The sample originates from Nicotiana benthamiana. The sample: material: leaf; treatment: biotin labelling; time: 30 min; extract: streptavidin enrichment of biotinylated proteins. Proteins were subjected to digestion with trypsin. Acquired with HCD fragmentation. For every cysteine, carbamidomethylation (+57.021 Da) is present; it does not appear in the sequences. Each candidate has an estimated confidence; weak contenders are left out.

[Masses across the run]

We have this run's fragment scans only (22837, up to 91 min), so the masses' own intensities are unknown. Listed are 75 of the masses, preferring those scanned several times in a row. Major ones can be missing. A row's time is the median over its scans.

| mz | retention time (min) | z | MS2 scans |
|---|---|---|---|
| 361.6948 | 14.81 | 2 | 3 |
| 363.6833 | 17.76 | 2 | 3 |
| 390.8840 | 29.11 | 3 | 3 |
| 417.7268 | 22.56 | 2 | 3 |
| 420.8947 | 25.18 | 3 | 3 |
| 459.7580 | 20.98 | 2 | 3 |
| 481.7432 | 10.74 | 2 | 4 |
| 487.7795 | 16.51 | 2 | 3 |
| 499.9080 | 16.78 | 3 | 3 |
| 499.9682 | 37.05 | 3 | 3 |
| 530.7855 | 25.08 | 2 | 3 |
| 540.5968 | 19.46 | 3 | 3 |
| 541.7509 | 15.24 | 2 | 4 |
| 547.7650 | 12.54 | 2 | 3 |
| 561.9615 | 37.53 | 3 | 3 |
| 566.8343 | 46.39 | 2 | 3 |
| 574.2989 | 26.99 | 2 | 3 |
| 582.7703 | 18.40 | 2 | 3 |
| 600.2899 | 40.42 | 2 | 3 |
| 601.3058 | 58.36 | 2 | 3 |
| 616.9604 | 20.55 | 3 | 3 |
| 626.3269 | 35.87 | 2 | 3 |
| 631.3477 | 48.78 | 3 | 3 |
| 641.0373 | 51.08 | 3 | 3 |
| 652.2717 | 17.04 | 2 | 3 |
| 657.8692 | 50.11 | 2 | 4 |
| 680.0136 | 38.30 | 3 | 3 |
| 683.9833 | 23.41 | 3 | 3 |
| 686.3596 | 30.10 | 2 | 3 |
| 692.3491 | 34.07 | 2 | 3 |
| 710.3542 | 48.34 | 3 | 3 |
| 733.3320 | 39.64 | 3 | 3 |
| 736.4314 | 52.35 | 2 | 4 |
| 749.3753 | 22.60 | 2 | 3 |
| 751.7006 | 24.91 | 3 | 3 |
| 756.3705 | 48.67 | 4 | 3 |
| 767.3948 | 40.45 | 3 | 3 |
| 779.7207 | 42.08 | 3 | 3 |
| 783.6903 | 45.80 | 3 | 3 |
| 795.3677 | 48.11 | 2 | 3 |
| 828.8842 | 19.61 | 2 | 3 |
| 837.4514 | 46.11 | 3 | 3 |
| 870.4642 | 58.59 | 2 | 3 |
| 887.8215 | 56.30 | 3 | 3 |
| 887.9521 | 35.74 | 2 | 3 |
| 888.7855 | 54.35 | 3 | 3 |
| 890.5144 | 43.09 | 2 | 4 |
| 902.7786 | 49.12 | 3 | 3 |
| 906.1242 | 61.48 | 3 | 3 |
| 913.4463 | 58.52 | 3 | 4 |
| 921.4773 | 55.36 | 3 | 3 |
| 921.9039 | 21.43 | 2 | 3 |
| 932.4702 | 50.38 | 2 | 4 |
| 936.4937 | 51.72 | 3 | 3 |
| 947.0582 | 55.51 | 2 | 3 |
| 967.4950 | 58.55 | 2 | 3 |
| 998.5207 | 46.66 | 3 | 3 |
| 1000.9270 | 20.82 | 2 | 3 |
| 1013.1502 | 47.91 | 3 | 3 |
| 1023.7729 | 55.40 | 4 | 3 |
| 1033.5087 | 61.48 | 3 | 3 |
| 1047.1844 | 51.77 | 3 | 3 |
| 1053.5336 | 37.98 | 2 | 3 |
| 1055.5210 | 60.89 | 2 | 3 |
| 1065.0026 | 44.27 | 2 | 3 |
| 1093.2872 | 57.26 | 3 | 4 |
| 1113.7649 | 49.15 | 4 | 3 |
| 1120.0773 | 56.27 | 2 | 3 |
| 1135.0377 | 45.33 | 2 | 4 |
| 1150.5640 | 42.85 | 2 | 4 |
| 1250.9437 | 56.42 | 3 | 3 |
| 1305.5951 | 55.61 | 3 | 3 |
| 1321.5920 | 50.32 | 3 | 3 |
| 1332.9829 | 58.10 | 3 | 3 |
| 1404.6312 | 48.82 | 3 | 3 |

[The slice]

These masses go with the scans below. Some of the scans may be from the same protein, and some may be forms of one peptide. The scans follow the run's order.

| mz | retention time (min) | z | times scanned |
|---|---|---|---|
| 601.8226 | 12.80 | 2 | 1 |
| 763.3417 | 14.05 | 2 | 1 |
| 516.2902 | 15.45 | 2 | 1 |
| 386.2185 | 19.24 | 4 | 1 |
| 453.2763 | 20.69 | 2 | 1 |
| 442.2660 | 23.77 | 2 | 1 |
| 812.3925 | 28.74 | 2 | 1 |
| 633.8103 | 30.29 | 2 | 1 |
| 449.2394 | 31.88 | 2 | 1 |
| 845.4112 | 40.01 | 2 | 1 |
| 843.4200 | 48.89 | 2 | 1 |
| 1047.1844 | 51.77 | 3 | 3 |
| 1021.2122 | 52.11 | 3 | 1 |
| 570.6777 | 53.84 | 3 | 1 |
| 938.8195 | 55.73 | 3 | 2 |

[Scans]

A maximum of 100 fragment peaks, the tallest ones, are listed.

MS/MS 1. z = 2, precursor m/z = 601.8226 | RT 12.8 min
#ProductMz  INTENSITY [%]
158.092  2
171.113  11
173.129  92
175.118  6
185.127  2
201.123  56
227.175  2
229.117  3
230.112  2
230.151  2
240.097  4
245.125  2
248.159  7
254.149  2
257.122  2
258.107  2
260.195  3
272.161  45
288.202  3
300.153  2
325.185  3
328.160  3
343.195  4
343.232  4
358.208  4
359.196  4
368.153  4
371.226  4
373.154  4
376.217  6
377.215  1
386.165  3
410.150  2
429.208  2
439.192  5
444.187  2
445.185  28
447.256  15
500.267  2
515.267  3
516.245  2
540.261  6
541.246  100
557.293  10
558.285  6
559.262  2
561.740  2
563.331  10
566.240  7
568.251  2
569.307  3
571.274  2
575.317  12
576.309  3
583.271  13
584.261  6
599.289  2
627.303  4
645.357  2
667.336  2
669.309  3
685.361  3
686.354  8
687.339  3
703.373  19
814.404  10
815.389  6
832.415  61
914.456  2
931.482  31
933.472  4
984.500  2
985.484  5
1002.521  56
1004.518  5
Peptide matches:
- SIAVEQQAQTK, 99%
From: Porphobilinogen deaminase, chloroplastic (LOC104239258, A0A1U7XYW1, Nicotiana sylvestris)
Fragment matches: int(AV) = 171.113, a2 = 173.129, int(IA) = 185.127, b2 = 201.123, int(VE) = 229.117, int(QT) = 230.112, y2-H2O = 230.151, int(EQ-H2O) = 240.097, y2 = 248.159, b3-H2O = 254.149, int(QQ) = 257.122, int(EQ) = 258.107, b3 = 272.161, int(AVE) = 300.153, int(QQA) = 328.160, a4 = 343.232, y3-H2O = 358.208, y3-NH3 = 359.196, int(EQQ-H2O) = 368.153, b4 = 371.226, y3 = 376.217, int(EQQ) = 386.165, int(QAQT) = 429.208, y4 = 447.256, b5 = 500.267, y5-NH3 = 558.285, y5 = 575.317, y6-H2O = 685.361, y6 = 703.373, y7-H2O = 814.404, y7-NH3 = 815.389, y7 = 832.415, y8-NH3 = 914.456, y8 = 931.482, y9-H2O = 984.500, y9-NH3 = 985.484, y9 = 1002.521

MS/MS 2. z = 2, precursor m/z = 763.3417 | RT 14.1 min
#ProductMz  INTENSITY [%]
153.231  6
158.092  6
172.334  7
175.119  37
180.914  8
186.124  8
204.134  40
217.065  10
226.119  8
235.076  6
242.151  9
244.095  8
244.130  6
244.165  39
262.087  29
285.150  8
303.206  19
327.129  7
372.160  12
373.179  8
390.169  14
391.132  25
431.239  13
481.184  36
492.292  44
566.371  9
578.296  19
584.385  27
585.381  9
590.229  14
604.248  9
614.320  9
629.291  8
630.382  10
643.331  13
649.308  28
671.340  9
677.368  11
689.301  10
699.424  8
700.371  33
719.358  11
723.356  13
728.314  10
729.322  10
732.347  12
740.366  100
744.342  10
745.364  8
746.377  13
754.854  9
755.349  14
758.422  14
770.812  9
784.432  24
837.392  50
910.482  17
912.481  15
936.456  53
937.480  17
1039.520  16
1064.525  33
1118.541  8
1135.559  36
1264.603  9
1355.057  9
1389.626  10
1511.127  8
Peptide matches:
- M(+15.99)NEAQVCVSTTNR, 99%
From: 3-isopropylmalate dehydratase large subunit, chloroplastic-like (LOC107830165, A0AC58SN93, Nicotiana tabacum)
Fragment matches: y1-NH3 = 158.092, y1 = 175.119, b2 = 262.087, y3-NH3 = 373.179, b3 = 391.132, y5 = 578.296, b5 = 590.229, y6 = 677.368, b6 = 689.301, y7 = 837.392, y8 = 936.456, y9 = 1064.525, y10-NH3 = 1118.541, y10 = 1135.559, y11 = 1264.603

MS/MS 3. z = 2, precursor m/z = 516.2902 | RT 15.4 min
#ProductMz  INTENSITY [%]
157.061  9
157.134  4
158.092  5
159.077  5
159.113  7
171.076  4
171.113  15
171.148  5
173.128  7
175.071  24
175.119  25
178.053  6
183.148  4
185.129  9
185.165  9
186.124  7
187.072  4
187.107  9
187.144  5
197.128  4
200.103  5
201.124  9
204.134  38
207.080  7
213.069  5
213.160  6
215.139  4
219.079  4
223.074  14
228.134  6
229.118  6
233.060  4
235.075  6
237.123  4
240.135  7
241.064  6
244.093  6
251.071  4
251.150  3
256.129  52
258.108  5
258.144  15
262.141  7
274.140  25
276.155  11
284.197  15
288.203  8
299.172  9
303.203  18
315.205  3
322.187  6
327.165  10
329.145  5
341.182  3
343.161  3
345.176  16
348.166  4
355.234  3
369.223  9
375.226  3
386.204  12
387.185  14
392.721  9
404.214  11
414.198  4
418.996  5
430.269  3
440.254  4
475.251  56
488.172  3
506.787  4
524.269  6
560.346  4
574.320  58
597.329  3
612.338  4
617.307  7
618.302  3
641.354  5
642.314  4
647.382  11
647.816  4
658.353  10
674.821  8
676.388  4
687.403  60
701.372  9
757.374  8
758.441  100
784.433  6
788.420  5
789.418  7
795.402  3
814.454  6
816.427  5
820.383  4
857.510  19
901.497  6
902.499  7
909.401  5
Peptide matches:
- SSVALVAQEK, 99%
From: glycine--tRNA ligase (LOC104240647, A0A1U7XSA6, Nicotiana sylvestris)
Fragment matches: b2-H2O = 157.061, int(AL-CO) = 157.134, int(SV-CO) = 159.113, int(VA) = 171.113, b2 = 175.071, int(AL) = 185.129, int(LV-CO) = 185.165, int(SV) = 187.107, int(AQ) = 200.103, int(LV) = 213.160, b3-H2O = 256.129, int(QE) = 258.108, y2-H2O = 258.144, b3 = 274.140, y2 = 276.155, int(VAL) = 284.197, int(VAQ) = 299.172, b4-H2O = 327.165, int(AQE) = 329.145, b4 = 345.176, int(ALVA) = 355.234, y3-H2O = 386.204, y3-NH3 = 387.185, y3 = 404.214, b5-H2O = 440.254, y4 = 475.251, y5 = 574.320, y6 = 687.403, y7 = 758.441, y8 = 857.510

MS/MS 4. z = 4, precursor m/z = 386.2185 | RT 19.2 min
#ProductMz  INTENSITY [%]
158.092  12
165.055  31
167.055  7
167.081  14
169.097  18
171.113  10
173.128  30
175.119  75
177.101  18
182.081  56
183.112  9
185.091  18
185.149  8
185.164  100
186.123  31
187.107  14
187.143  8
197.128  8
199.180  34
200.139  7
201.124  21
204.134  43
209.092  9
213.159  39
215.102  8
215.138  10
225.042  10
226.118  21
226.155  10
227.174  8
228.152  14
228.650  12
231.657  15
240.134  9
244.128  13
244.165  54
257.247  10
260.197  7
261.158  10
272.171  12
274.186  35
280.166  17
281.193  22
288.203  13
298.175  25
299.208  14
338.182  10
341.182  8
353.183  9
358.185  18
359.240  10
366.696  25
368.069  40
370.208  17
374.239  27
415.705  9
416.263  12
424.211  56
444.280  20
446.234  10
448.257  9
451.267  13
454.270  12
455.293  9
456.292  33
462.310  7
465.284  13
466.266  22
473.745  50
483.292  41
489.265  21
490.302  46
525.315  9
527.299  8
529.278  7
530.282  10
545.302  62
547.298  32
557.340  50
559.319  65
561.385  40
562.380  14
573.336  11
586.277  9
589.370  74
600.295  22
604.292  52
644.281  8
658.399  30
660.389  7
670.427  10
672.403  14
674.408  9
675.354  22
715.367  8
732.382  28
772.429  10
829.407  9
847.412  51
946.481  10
Peptide matches:
- GKPSIIVDKDDGLGK, 99%
From: Acetyl-CoA acetyltransferase, cytosolic 1 (AACT1, Q5XMB8, Nicotiana tabacum)
Fragment matches: b2-NH3 = 169.097, b2 = 186.123, y2-NH3 = 187.107, y2 = 204.134, int(PSI-H2O) = 280.166, int(PSI) = 298.175, y3-H2O = 299.208, b4-NH3 = 353.183, y7-NH3++ = 358.185, y7++ = 366.696, b4 = 370.208, y4 = 374.239, y8++ = 424.211, a5 = 455.293, b5-H2O = 465.284, b5-NH3 = 466.266, y9++ = 473.745, b5 = 483.292, y5 = 489.265, b10++ = 527.299, y10++ = 530.282, y6-H2O = 586.277, y6 = 604.292, y7-NH3 = 715.367, y7 = 732.382, y8-H2O = 829.407, y8 = 847.412, y9 = 946.481

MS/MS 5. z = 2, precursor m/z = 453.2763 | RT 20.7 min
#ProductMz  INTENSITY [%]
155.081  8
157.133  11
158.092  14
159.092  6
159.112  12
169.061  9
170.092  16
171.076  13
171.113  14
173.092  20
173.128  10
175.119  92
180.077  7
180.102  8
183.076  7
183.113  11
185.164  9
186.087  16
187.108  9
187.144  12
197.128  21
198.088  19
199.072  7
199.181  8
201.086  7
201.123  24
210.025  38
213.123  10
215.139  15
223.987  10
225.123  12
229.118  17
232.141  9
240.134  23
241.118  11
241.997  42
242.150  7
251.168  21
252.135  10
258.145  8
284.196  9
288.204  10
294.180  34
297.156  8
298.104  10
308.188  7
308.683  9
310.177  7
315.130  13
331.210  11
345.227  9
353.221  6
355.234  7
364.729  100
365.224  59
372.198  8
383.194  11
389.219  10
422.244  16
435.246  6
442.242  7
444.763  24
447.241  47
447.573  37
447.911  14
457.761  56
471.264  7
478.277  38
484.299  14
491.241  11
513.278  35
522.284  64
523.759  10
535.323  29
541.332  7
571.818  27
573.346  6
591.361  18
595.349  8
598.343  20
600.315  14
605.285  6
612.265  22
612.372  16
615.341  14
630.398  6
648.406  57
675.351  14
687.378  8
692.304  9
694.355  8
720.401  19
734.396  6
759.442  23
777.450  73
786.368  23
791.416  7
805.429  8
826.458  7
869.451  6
Peptide matches:
- KELGLAFK, 99%
From: glycine--tRNA ligase (LOC104240647, A0A1U7XSA6, Nicotiana sylvestris)
Fragment matches: b2-H2O = 240.134, b2-NH3 = 241.118, int(GLA) = 242.150, b2 = 258.145, int(LGL) = 284.196, y2 = 294.180, b3-H2O = 353.221, int(LGLA) = 355.234, y3 = 365.224, int(GLAF) = 389.219, p-NH3++ = 444.763, y5 = 535.323, b5 = 541.332, b6-NH3 = 595.349, b6 = 612.372, y6 = 648.406, b7 = 759.442, y7 = 777.450

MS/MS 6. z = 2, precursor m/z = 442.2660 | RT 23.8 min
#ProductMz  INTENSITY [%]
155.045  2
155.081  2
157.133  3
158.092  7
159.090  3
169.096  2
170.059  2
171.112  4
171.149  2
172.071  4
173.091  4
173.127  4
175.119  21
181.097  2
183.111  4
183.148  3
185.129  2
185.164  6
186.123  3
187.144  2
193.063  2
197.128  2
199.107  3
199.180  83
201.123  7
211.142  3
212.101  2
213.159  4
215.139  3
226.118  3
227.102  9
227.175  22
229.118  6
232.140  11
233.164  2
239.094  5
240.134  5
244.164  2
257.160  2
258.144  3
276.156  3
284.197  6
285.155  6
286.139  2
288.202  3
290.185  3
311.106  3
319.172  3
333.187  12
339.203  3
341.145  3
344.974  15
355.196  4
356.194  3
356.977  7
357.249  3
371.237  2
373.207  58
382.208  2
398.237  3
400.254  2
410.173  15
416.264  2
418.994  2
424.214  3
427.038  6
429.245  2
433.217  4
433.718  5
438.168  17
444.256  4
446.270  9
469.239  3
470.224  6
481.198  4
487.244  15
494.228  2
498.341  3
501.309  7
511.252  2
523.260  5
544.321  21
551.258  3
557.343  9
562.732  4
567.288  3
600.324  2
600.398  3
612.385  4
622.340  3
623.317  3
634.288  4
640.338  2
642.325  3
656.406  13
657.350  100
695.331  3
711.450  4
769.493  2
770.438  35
Peptide matches:
- LLGLNPEK, 99%
From: Acetyl-CoA acetyltransferase, cytosolic 1 (AACT1, Q5XMB8, Nicotiana tabacum)
Fragment matches: int(LG) = 171.112, int(PE-CO) = 199.107, a2 = 199.180, int(NP) = 212.101, int(PE) = 227.102, b2 = 227.175, y2-H2O = 258.144, y2 = 276.156, b3 = 284.197, int(GLN) = 285.155, int(NPE) = 341.145, y3-H2O = 355.196, y3 = 373.207, int(GLNP) = 382.208, int(LGLN) = 398.237, y4-H2O = 469.239, y4-NH3 = 470.224, y4 = 487.244, y5 = 600.324, y6-NH3 = 640.338, y6 = 657.350, y7 = 770.438

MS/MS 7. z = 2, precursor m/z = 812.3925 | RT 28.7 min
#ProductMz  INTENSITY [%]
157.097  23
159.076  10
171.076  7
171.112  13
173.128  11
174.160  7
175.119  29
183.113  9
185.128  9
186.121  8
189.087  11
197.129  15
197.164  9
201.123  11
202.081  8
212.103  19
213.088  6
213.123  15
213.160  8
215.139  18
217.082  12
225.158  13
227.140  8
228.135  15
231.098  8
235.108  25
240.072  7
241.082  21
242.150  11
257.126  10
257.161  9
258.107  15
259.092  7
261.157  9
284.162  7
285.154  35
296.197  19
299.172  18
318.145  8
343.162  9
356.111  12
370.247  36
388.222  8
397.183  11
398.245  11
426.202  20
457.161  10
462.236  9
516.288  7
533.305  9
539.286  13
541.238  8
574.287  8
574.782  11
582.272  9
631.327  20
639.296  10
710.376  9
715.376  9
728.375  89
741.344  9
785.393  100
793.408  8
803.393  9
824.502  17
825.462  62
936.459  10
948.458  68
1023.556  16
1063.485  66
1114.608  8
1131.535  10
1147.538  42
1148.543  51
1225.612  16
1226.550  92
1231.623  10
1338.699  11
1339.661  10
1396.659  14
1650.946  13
Peptide matches:
- GVAGLYDYGPPGCAVK, 99%
From: a variant or close relative of glycine--tRNA ligase (LOC104240647, A0A1U7XSA6, Nicotiana sylvestris)
Fragment matches: b2 = 157.097, int(VA) = 171.112, b3 = 228.135, int(AGL) = 242.150, a4 = 257.161, b4 = 285.154, int(YGP) = 318.145, a5 = 370.247, b5 = 398.245, int(PPGCAV) = 582.272, y6 = 631.327, y7 = 728.375, y8 = 785.393, p-H2O++ = 803.393, y9 = 948.458, y10 = 1063.485, b12 = 1147.538, b12 iso1 = 1148.543, y11 = 1226.550, y13 = 1396.659

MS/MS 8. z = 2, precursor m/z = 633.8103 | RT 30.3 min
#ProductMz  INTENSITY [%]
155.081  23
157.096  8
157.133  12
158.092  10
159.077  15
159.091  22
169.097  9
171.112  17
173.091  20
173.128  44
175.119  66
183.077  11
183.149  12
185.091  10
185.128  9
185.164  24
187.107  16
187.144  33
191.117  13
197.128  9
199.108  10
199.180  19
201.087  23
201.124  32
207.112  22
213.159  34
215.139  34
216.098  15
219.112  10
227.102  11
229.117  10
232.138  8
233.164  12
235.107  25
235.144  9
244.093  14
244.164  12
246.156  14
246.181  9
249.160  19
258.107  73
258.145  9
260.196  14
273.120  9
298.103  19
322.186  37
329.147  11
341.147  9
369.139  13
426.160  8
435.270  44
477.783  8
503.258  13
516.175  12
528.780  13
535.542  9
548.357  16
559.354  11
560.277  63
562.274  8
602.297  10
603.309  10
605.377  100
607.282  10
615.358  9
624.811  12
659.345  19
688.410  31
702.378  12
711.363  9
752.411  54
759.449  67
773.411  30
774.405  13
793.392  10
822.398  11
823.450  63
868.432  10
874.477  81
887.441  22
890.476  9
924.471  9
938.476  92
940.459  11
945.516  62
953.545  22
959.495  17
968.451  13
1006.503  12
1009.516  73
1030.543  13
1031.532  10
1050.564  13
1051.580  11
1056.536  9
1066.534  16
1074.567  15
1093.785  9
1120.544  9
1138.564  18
Peptide matches:
- GAEADAM(+15.99)GLLFR, 99%
From: ATP-dependent Clp protease proteolytic subunit (LOC104244219, A0A1U7Y432, Nicotiana sylvestris)
Fragment matches: y1-NH3 = 158.092, y1 = 175.119, b3 = 258.107, y2 = 322.186, b4 = 329.147, b5-H2O = 426.160, y3 = 435.270, y4 = 548.357, y5 = 605.377, p-H2O++ = 624.811, y6-CH4SO = 688.410, y6 = 752.411, y7-CH4SO = 759.449, y7 = 823.450, y8-CH4SO = 874.477, y8 = 938.476, y9-CH4SO = 945.516, y9 = 1009.516, y10-H2O = 1120.544, y10 = 1138.564

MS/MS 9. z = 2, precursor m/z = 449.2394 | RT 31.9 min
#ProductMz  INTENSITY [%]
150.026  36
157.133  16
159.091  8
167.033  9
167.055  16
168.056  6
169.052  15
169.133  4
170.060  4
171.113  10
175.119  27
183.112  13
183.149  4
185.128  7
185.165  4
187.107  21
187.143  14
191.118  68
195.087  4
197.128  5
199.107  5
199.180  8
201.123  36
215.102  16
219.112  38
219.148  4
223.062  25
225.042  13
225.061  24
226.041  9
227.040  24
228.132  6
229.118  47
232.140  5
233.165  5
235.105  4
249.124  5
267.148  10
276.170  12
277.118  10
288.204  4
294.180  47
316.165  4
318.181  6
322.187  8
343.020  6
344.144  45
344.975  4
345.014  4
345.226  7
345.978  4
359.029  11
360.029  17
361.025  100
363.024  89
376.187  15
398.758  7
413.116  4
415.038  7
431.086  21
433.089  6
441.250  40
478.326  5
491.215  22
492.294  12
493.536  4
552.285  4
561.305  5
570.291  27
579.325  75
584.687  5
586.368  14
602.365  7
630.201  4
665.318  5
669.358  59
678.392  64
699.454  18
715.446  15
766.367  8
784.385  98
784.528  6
Peptide matches:
- IDVEFFK, 99%
From: Eukaryotic translation initiation factor 3 subunit C (LOC107822476, A0AC58SYX4, Nicotiana tabacum)
Fragment matches: a2 = 201.123, b2 = 229.118, y2-H2O = 276.170, y2 = 294.180, int(DVE) = 344.144, int(VEF) = 376.187, y3 = 441.250, int(DVEF) = 491.215, y4-H2O = 552.285, y4 = 570.291, y5 = 669.358, y6-H2O = 766.367, y6 = 784.385

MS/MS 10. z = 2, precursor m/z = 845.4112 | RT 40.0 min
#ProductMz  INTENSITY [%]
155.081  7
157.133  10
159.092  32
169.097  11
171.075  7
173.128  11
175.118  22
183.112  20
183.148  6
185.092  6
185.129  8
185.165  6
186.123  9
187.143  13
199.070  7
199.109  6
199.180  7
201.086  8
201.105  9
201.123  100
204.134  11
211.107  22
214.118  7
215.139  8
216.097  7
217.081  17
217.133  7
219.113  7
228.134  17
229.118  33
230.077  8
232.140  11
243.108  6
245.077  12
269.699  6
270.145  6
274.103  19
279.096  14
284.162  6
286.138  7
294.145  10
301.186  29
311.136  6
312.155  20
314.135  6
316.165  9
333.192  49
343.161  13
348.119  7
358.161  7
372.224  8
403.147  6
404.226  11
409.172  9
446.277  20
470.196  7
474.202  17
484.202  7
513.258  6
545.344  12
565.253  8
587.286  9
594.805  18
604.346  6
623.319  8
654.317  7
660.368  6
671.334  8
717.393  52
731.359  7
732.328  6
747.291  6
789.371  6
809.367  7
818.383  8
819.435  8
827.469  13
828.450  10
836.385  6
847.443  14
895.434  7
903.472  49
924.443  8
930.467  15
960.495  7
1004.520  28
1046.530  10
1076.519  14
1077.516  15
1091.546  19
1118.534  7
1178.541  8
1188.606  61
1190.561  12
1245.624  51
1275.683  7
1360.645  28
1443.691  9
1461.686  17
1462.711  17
Peptide matches:
- EVTDGPSTWGDVLWK, 99%
From: a variant or close relative of glycine--tRNA ligase (LOC104240647, A0A1U7XSA6, Nicotiana sylvestris)
Fragment matches: int(GP) = 155.081, imm. W = 159.092, int(PS) = 185.092, int(TD-H2O) = 199.070, a2 = 201.123, b2-H2O = 211.107, int(TD) = 217.081, b2 = 229.118, int(TDG) = 274.103, int(PST) = 286.138, b3-H2O = 312.155, y2-NH3 = 316.165, y2 = 333.192, int(GPST) = 343.161, y3 = 446.277, b5-H2O = 484.202, y4 = 545.344, y10++ = 594.805, y11++ = 623.319, y5 = 660.368, y6 = 717.393, y13++ = 731.359, y7 = 903.472, y8 = 1004.520, y9 = 1091.546, y10 = 1188.606, y11 = 1245.624, y12 = 1360.645, y13-H2O = 1443.691, y13 = 1461.686

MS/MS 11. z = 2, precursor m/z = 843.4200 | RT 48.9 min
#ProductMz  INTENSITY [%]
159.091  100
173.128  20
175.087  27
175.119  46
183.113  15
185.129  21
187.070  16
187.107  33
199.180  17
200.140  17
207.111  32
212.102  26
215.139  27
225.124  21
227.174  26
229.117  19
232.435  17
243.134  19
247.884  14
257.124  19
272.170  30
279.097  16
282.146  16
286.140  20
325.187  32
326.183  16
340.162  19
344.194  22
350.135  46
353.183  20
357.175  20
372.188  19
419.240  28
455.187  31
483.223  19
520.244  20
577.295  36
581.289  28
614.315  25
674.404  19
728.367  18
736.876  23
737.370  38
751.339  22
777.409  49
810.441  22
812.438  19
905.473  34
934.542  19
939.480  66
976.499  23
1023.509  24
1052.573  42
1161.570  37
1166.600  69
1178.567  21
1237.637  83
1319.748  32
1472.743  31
Peptide matches:
- FSDVANLEFLMFPR, 99%
From: glycine--tRNA ligase (LOC104240647, A0A1U7XSA6, Nicotiana sylvestris)
Fragment matches: y1 = 175.119, a2 = 207.111, y2 = 272.170, int(DVA) = 286.140, b3 = 350.135, int(NLE) = 357.175, y3 = 419.240, b5 = 520.244, y6 = 810.441, y7 = 939.480, y8 = 1052.573, y9 = 1166.600, y10 = 1237.637

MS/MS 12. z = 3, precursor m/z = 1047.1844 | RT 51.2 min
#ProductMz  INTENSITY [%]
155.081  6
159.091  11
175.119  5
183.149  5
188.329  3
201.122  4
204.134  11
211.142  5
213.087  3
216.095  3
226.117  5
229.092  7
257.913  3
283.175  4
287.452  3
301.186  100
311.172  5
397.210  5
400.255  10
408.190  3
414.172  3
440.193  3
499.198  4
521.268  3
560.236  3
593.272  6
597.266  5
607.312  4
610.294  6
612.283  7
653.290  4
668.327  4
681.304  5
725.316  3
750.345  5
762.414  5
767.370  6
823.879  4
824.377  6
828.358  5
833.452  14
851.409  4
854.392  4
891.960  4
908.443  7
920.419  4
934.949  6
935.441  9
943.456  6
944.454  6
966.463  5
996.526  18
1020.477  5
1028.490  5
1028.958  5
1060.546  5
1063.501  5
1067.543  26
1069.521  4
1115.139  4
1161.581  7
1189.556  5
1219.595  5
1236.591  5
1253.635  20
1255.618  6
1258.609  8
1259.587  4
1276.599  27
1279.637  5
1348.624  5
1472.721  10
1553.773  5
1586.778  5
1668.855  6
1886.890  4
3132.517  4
Peptide matches:
- GPLENLADHLVDPVNNNAWAYATNFVPGK at M+3, 30%
- GPLEN(+0.98)LVDHLADPVNNNAWAYATNFVPGK at M+2, 20%
- GPLENLVDHLADPVN(+0.98)NNAWAYATNFVPGK at M+2, 15%
- GPLENLVDHLADPVNN(+0.98)NAWAYATNFVPGK at M+2, 10%
Fragment matches (best match): b2 = 155.081, imm. W = 159.091, int(PL-CO) = 183.149, y2 = 204.134, int(PL) = 211.142, int(DP) = 213.087, int(NN) = 229.092, y3-H2O = 283.175, y3 = 301.186, int(PVN) = 311.172, b4 = 397.210, y4 = 400.255, int(NNNA) = 414.172, b6-NH3 = 607.312, int(PVNNNA) = 610.294, y7 = 762.414, y8 = 833.452, y9 = 996.526, b10 = 1060.546, y10 = 1067.543, y11-NH3 = 1236.591, y11 = 1253.635

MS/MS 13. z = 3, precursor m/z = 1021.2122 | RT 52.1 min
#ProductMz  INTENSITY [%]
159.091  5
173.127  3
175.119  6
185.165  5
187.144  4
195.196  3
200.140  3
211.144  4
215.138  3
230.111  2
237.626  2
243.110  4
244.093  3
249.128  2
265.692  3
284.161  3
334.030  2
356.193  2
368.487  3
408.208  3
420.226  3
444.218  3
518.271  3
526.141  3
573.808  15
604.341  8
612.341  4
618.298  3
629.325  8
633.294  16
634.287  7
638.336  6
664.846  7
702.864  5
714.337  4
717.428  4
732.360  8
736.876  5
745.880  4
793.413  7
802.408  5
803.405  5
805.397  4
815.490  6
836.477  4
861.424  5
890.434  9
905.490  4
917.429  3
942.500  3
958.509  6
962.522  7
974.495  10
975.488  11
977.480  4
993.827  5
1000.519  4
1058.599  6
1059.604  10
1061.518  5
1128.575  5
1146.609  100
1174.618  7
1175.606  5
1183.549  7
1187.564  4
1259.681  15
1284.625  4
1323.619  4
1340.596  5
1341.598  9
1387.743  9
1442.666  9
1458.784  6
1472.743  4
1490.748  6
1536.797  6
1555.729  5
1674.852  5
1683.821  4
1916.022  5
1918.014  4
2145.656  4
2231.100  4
Peptide matches:
- EDVRDVFISLTAGSLAQLPSGSTIGTASLR, 99%
From: Porphobilinogen deaminase, chloroplastic (LOC104239258, A0A1U7XYW1, Nicotiana sylvestris)
Fragment matches: y1 = 175.119, int(LT-CO) = 187.144, int(LP) = 211.144, int(LT) = 215.138, int(RDVF) = 518.271, y12++ = 573.808, y6 = 604.341, b11-H2O++ = 629.325, b11++ = 638.336, b12-H2O++ = 664.846, b6 = 714.337, y7 = 717.428, b14-H2O++ = 736.876, b14++ = 745.880, b15-H2O++ = 793.413, b15++ = 802.408, b7 = 861.424, y9 = 905.490, b18++ = 958.509, y10 = 962.522, b8 = 974.495, b9 = 1061.518, y12 = 1146.609, b10 = 1174.618, y13 = 1259.681, y14 = 1387.743, y15 = 1458.784, b14-H2O = 1472.743, b14 = 1490.748, b16 = 1674.852, b18 = 1916.022

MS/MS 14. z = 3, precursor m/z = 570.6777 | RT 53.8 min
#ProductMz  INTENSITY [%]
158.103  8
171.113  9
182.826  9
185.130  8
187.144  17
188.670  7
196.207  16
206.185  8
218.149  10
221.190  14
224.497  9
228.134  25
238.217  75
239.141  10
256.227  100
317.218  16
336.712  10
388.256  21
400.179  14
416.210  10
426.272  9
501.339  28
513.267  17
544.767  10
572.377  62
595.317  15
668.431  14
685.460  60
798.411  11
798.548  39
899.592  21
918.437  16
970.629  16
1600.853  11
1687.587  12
Peptide matches:
- LNEGVVQATLLALAGLK, 99%
From: Porphobilinogen deaminase, chloroplastic (LOC104239258, A0A1U7XYW1, Nicotiana sylvestris)
Fragment matches: int(GL) = 171.113, int(LA) = 185.130, b2 = 228.134, y3 = 317.218, y4 = 388.256, y5 = 501.339, b5 = 513.267, y6 = 572.377, y7-NH3 = 668.431, y7 = 685.460, y8 = 798.548, y9 = 899.592, y10 = 970.629

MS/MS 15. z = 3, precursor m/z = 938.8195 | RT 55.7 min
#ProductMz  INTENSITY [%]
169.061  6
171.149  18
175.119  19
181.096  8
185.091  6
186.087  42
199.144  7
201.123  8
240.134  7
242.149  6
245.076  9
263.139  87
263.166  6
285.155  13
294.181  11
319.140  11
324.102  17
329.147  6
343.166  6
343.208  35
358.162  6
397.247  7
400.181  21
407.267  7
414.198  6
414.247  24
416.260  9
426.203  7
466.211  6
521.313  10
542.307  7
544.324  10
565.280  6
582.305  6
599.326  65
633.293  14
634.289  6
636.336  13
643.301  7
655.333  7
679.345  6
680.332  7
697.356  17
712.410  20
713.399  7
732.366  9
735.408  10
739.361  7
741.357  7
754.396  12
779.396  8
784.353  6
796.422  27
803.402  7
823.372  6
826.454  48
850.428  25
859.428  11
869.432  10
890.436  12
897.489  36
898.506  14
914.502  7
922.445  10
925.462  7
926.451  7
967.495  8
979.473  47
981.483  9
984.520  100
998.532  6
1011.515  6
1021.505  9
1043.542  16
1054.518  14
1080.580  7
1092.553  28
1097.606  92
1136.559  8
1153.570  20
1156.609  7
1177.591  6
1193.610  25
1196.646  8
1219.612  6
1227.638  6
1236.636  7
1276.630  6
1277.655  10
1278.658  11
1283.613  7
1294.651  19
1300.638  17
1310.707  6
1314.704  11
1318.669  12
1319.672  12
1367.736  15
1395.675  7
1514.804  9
Peptide matches:
- ANVDPSLVEEVFFGNVLSANLGQAPAR, 99%
From: Acetyl-CoA acetyltransferase, cytosolic 1 (AACT1, Q5XMB8, Nicotiana tabacum)
Fragment matches: b2-NH3 = 169.061, y1 = 175.119, int(PS) = 185.091, b2 = 186.087, int(SL) = 201.123, int(APA) = 240.134, y5-NH3++ = 263.139, b3 = 285.155, int(FGN) = 319.140, int(NVD) = 329.147, y3 = 343.208, int(VEE) = 358.162, int(PSLV) = 397.247, b4 = 400.181, y4 = 414.247, int(FFGN) = 466.211, y5 = 542.307, y6-NH3 = 582.305, y6 = 599.326, int(PSLVEE) = 655.333, b7-H2O = 679.345, b7-NH3 = 680.332, b7 = 697.356, y7 = 712.410, b8-NH3 = 779.396, b8 = 796.422, y8 = 826.454, y9 = 897.489, b9 = 925.462, y10-NH3 = 967.495, y10 = 984.520, b10 = 1054.518, y11-NH3 = 1080.580, y11 = 1097.606, b11-NH3 = 1136.559, b11 = 1153.570, b12-NH3 = 1283.613, b12 = 1300.638, y13 = 1310.707, y14 = 1367.736, y15 = 1514.804

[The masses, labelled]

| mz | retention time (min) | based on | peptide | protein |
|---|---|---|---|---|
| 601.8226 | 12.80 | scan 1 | SIAVEQQAQTK | Porphobilinogen deaminase, chloroplastic (A0A1U7XYW1) |
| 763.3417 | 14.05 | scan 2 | M(+15.99)NEAQVCVSTTNR | 3-isopropylmalate dehydratase large subunit, chloroplastic-like (A0AC58SN93) |
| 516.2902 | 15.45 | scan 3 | SSVALVAQEK | glycine--tRNA ligase (A0A1U7XSA6) |
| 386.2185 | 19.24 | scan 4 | GKPSIIVDKDDGLGK | AACT1 |
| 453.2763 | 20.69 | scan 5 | KELGLAFK | glycine--tRNA ligase (A0A1U7XSA6) |
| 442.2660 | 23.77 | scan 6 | LLGLNPEK | AACT1 |
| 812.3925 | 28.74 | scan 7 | GVAGLYDYGPPGCAVK | a variant or close relative of glycine--tRNA ligase (A0A1U7XSA6) |
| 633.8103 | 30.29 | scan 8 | GAEADAM(+15.99)GLLFR | ATP-dependent Clp protease proteolytic subunit (A0A1U7Y432) |
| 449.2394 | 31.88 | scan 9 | IDVEFFK | Eukaryotic translation initiation factor 3 subunit C (A0AC58SYX4) |
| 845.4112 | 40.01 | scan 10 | EVTDGPSTWGDVLWK | a variant or close relative of glycine--tRNA ligase (A0A1U7XSA6) |
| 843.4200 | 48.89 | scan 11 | FSDVANLEFLMFPR | glycine--tRNA ligase (A0A1U7XSA6) |
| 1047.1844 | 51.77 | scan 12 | GPLENLADHLVDPVNNNAWAYATNFVPGK at M+3 (only a guess) | - |
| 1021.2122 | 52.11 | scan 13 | EDVRDVFISLTAGSLAQLPSGSTIGTASLR | Porphobilinogen deaminase, chloroplastic (A0A1U7XYW1) |
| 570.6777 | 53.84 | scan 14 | LNEGVVQATLLALAGLK | Porphobilinogen deaminase, chloroplastic (A0A1U7XYW1) |
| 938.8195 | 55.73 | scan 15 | ANVDPSLVEEVFFGNVLSANLGQAPAR | AACT1 |

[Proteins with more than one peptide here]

- Scans 1, 13 and 14: 3 peptides of Porphobilinogen deaminase, chloroplastic (LOC104239258, A0A1U7XYW1, Nicotiana sylvestris). These scans cover residues 44-54, 158-187 and 216-232 of its 365 residues.
- Scans 3, 5, 7, 10 and 11: 5 peptides of glycine--tRNA ligase (LOC104240647, A0A1U7XSA6, Nicotiana sylvestris) or of its close relatives.
- Scans 4, 6 and 15: 3 peptides of Acetyl-CoA acetyltransferase, cytosolic 1 (AACT1, Q5XMB8, Nicotiana tabacum). These scans cover residues 51-77, 219-233 and 341-348 of its 404 residues.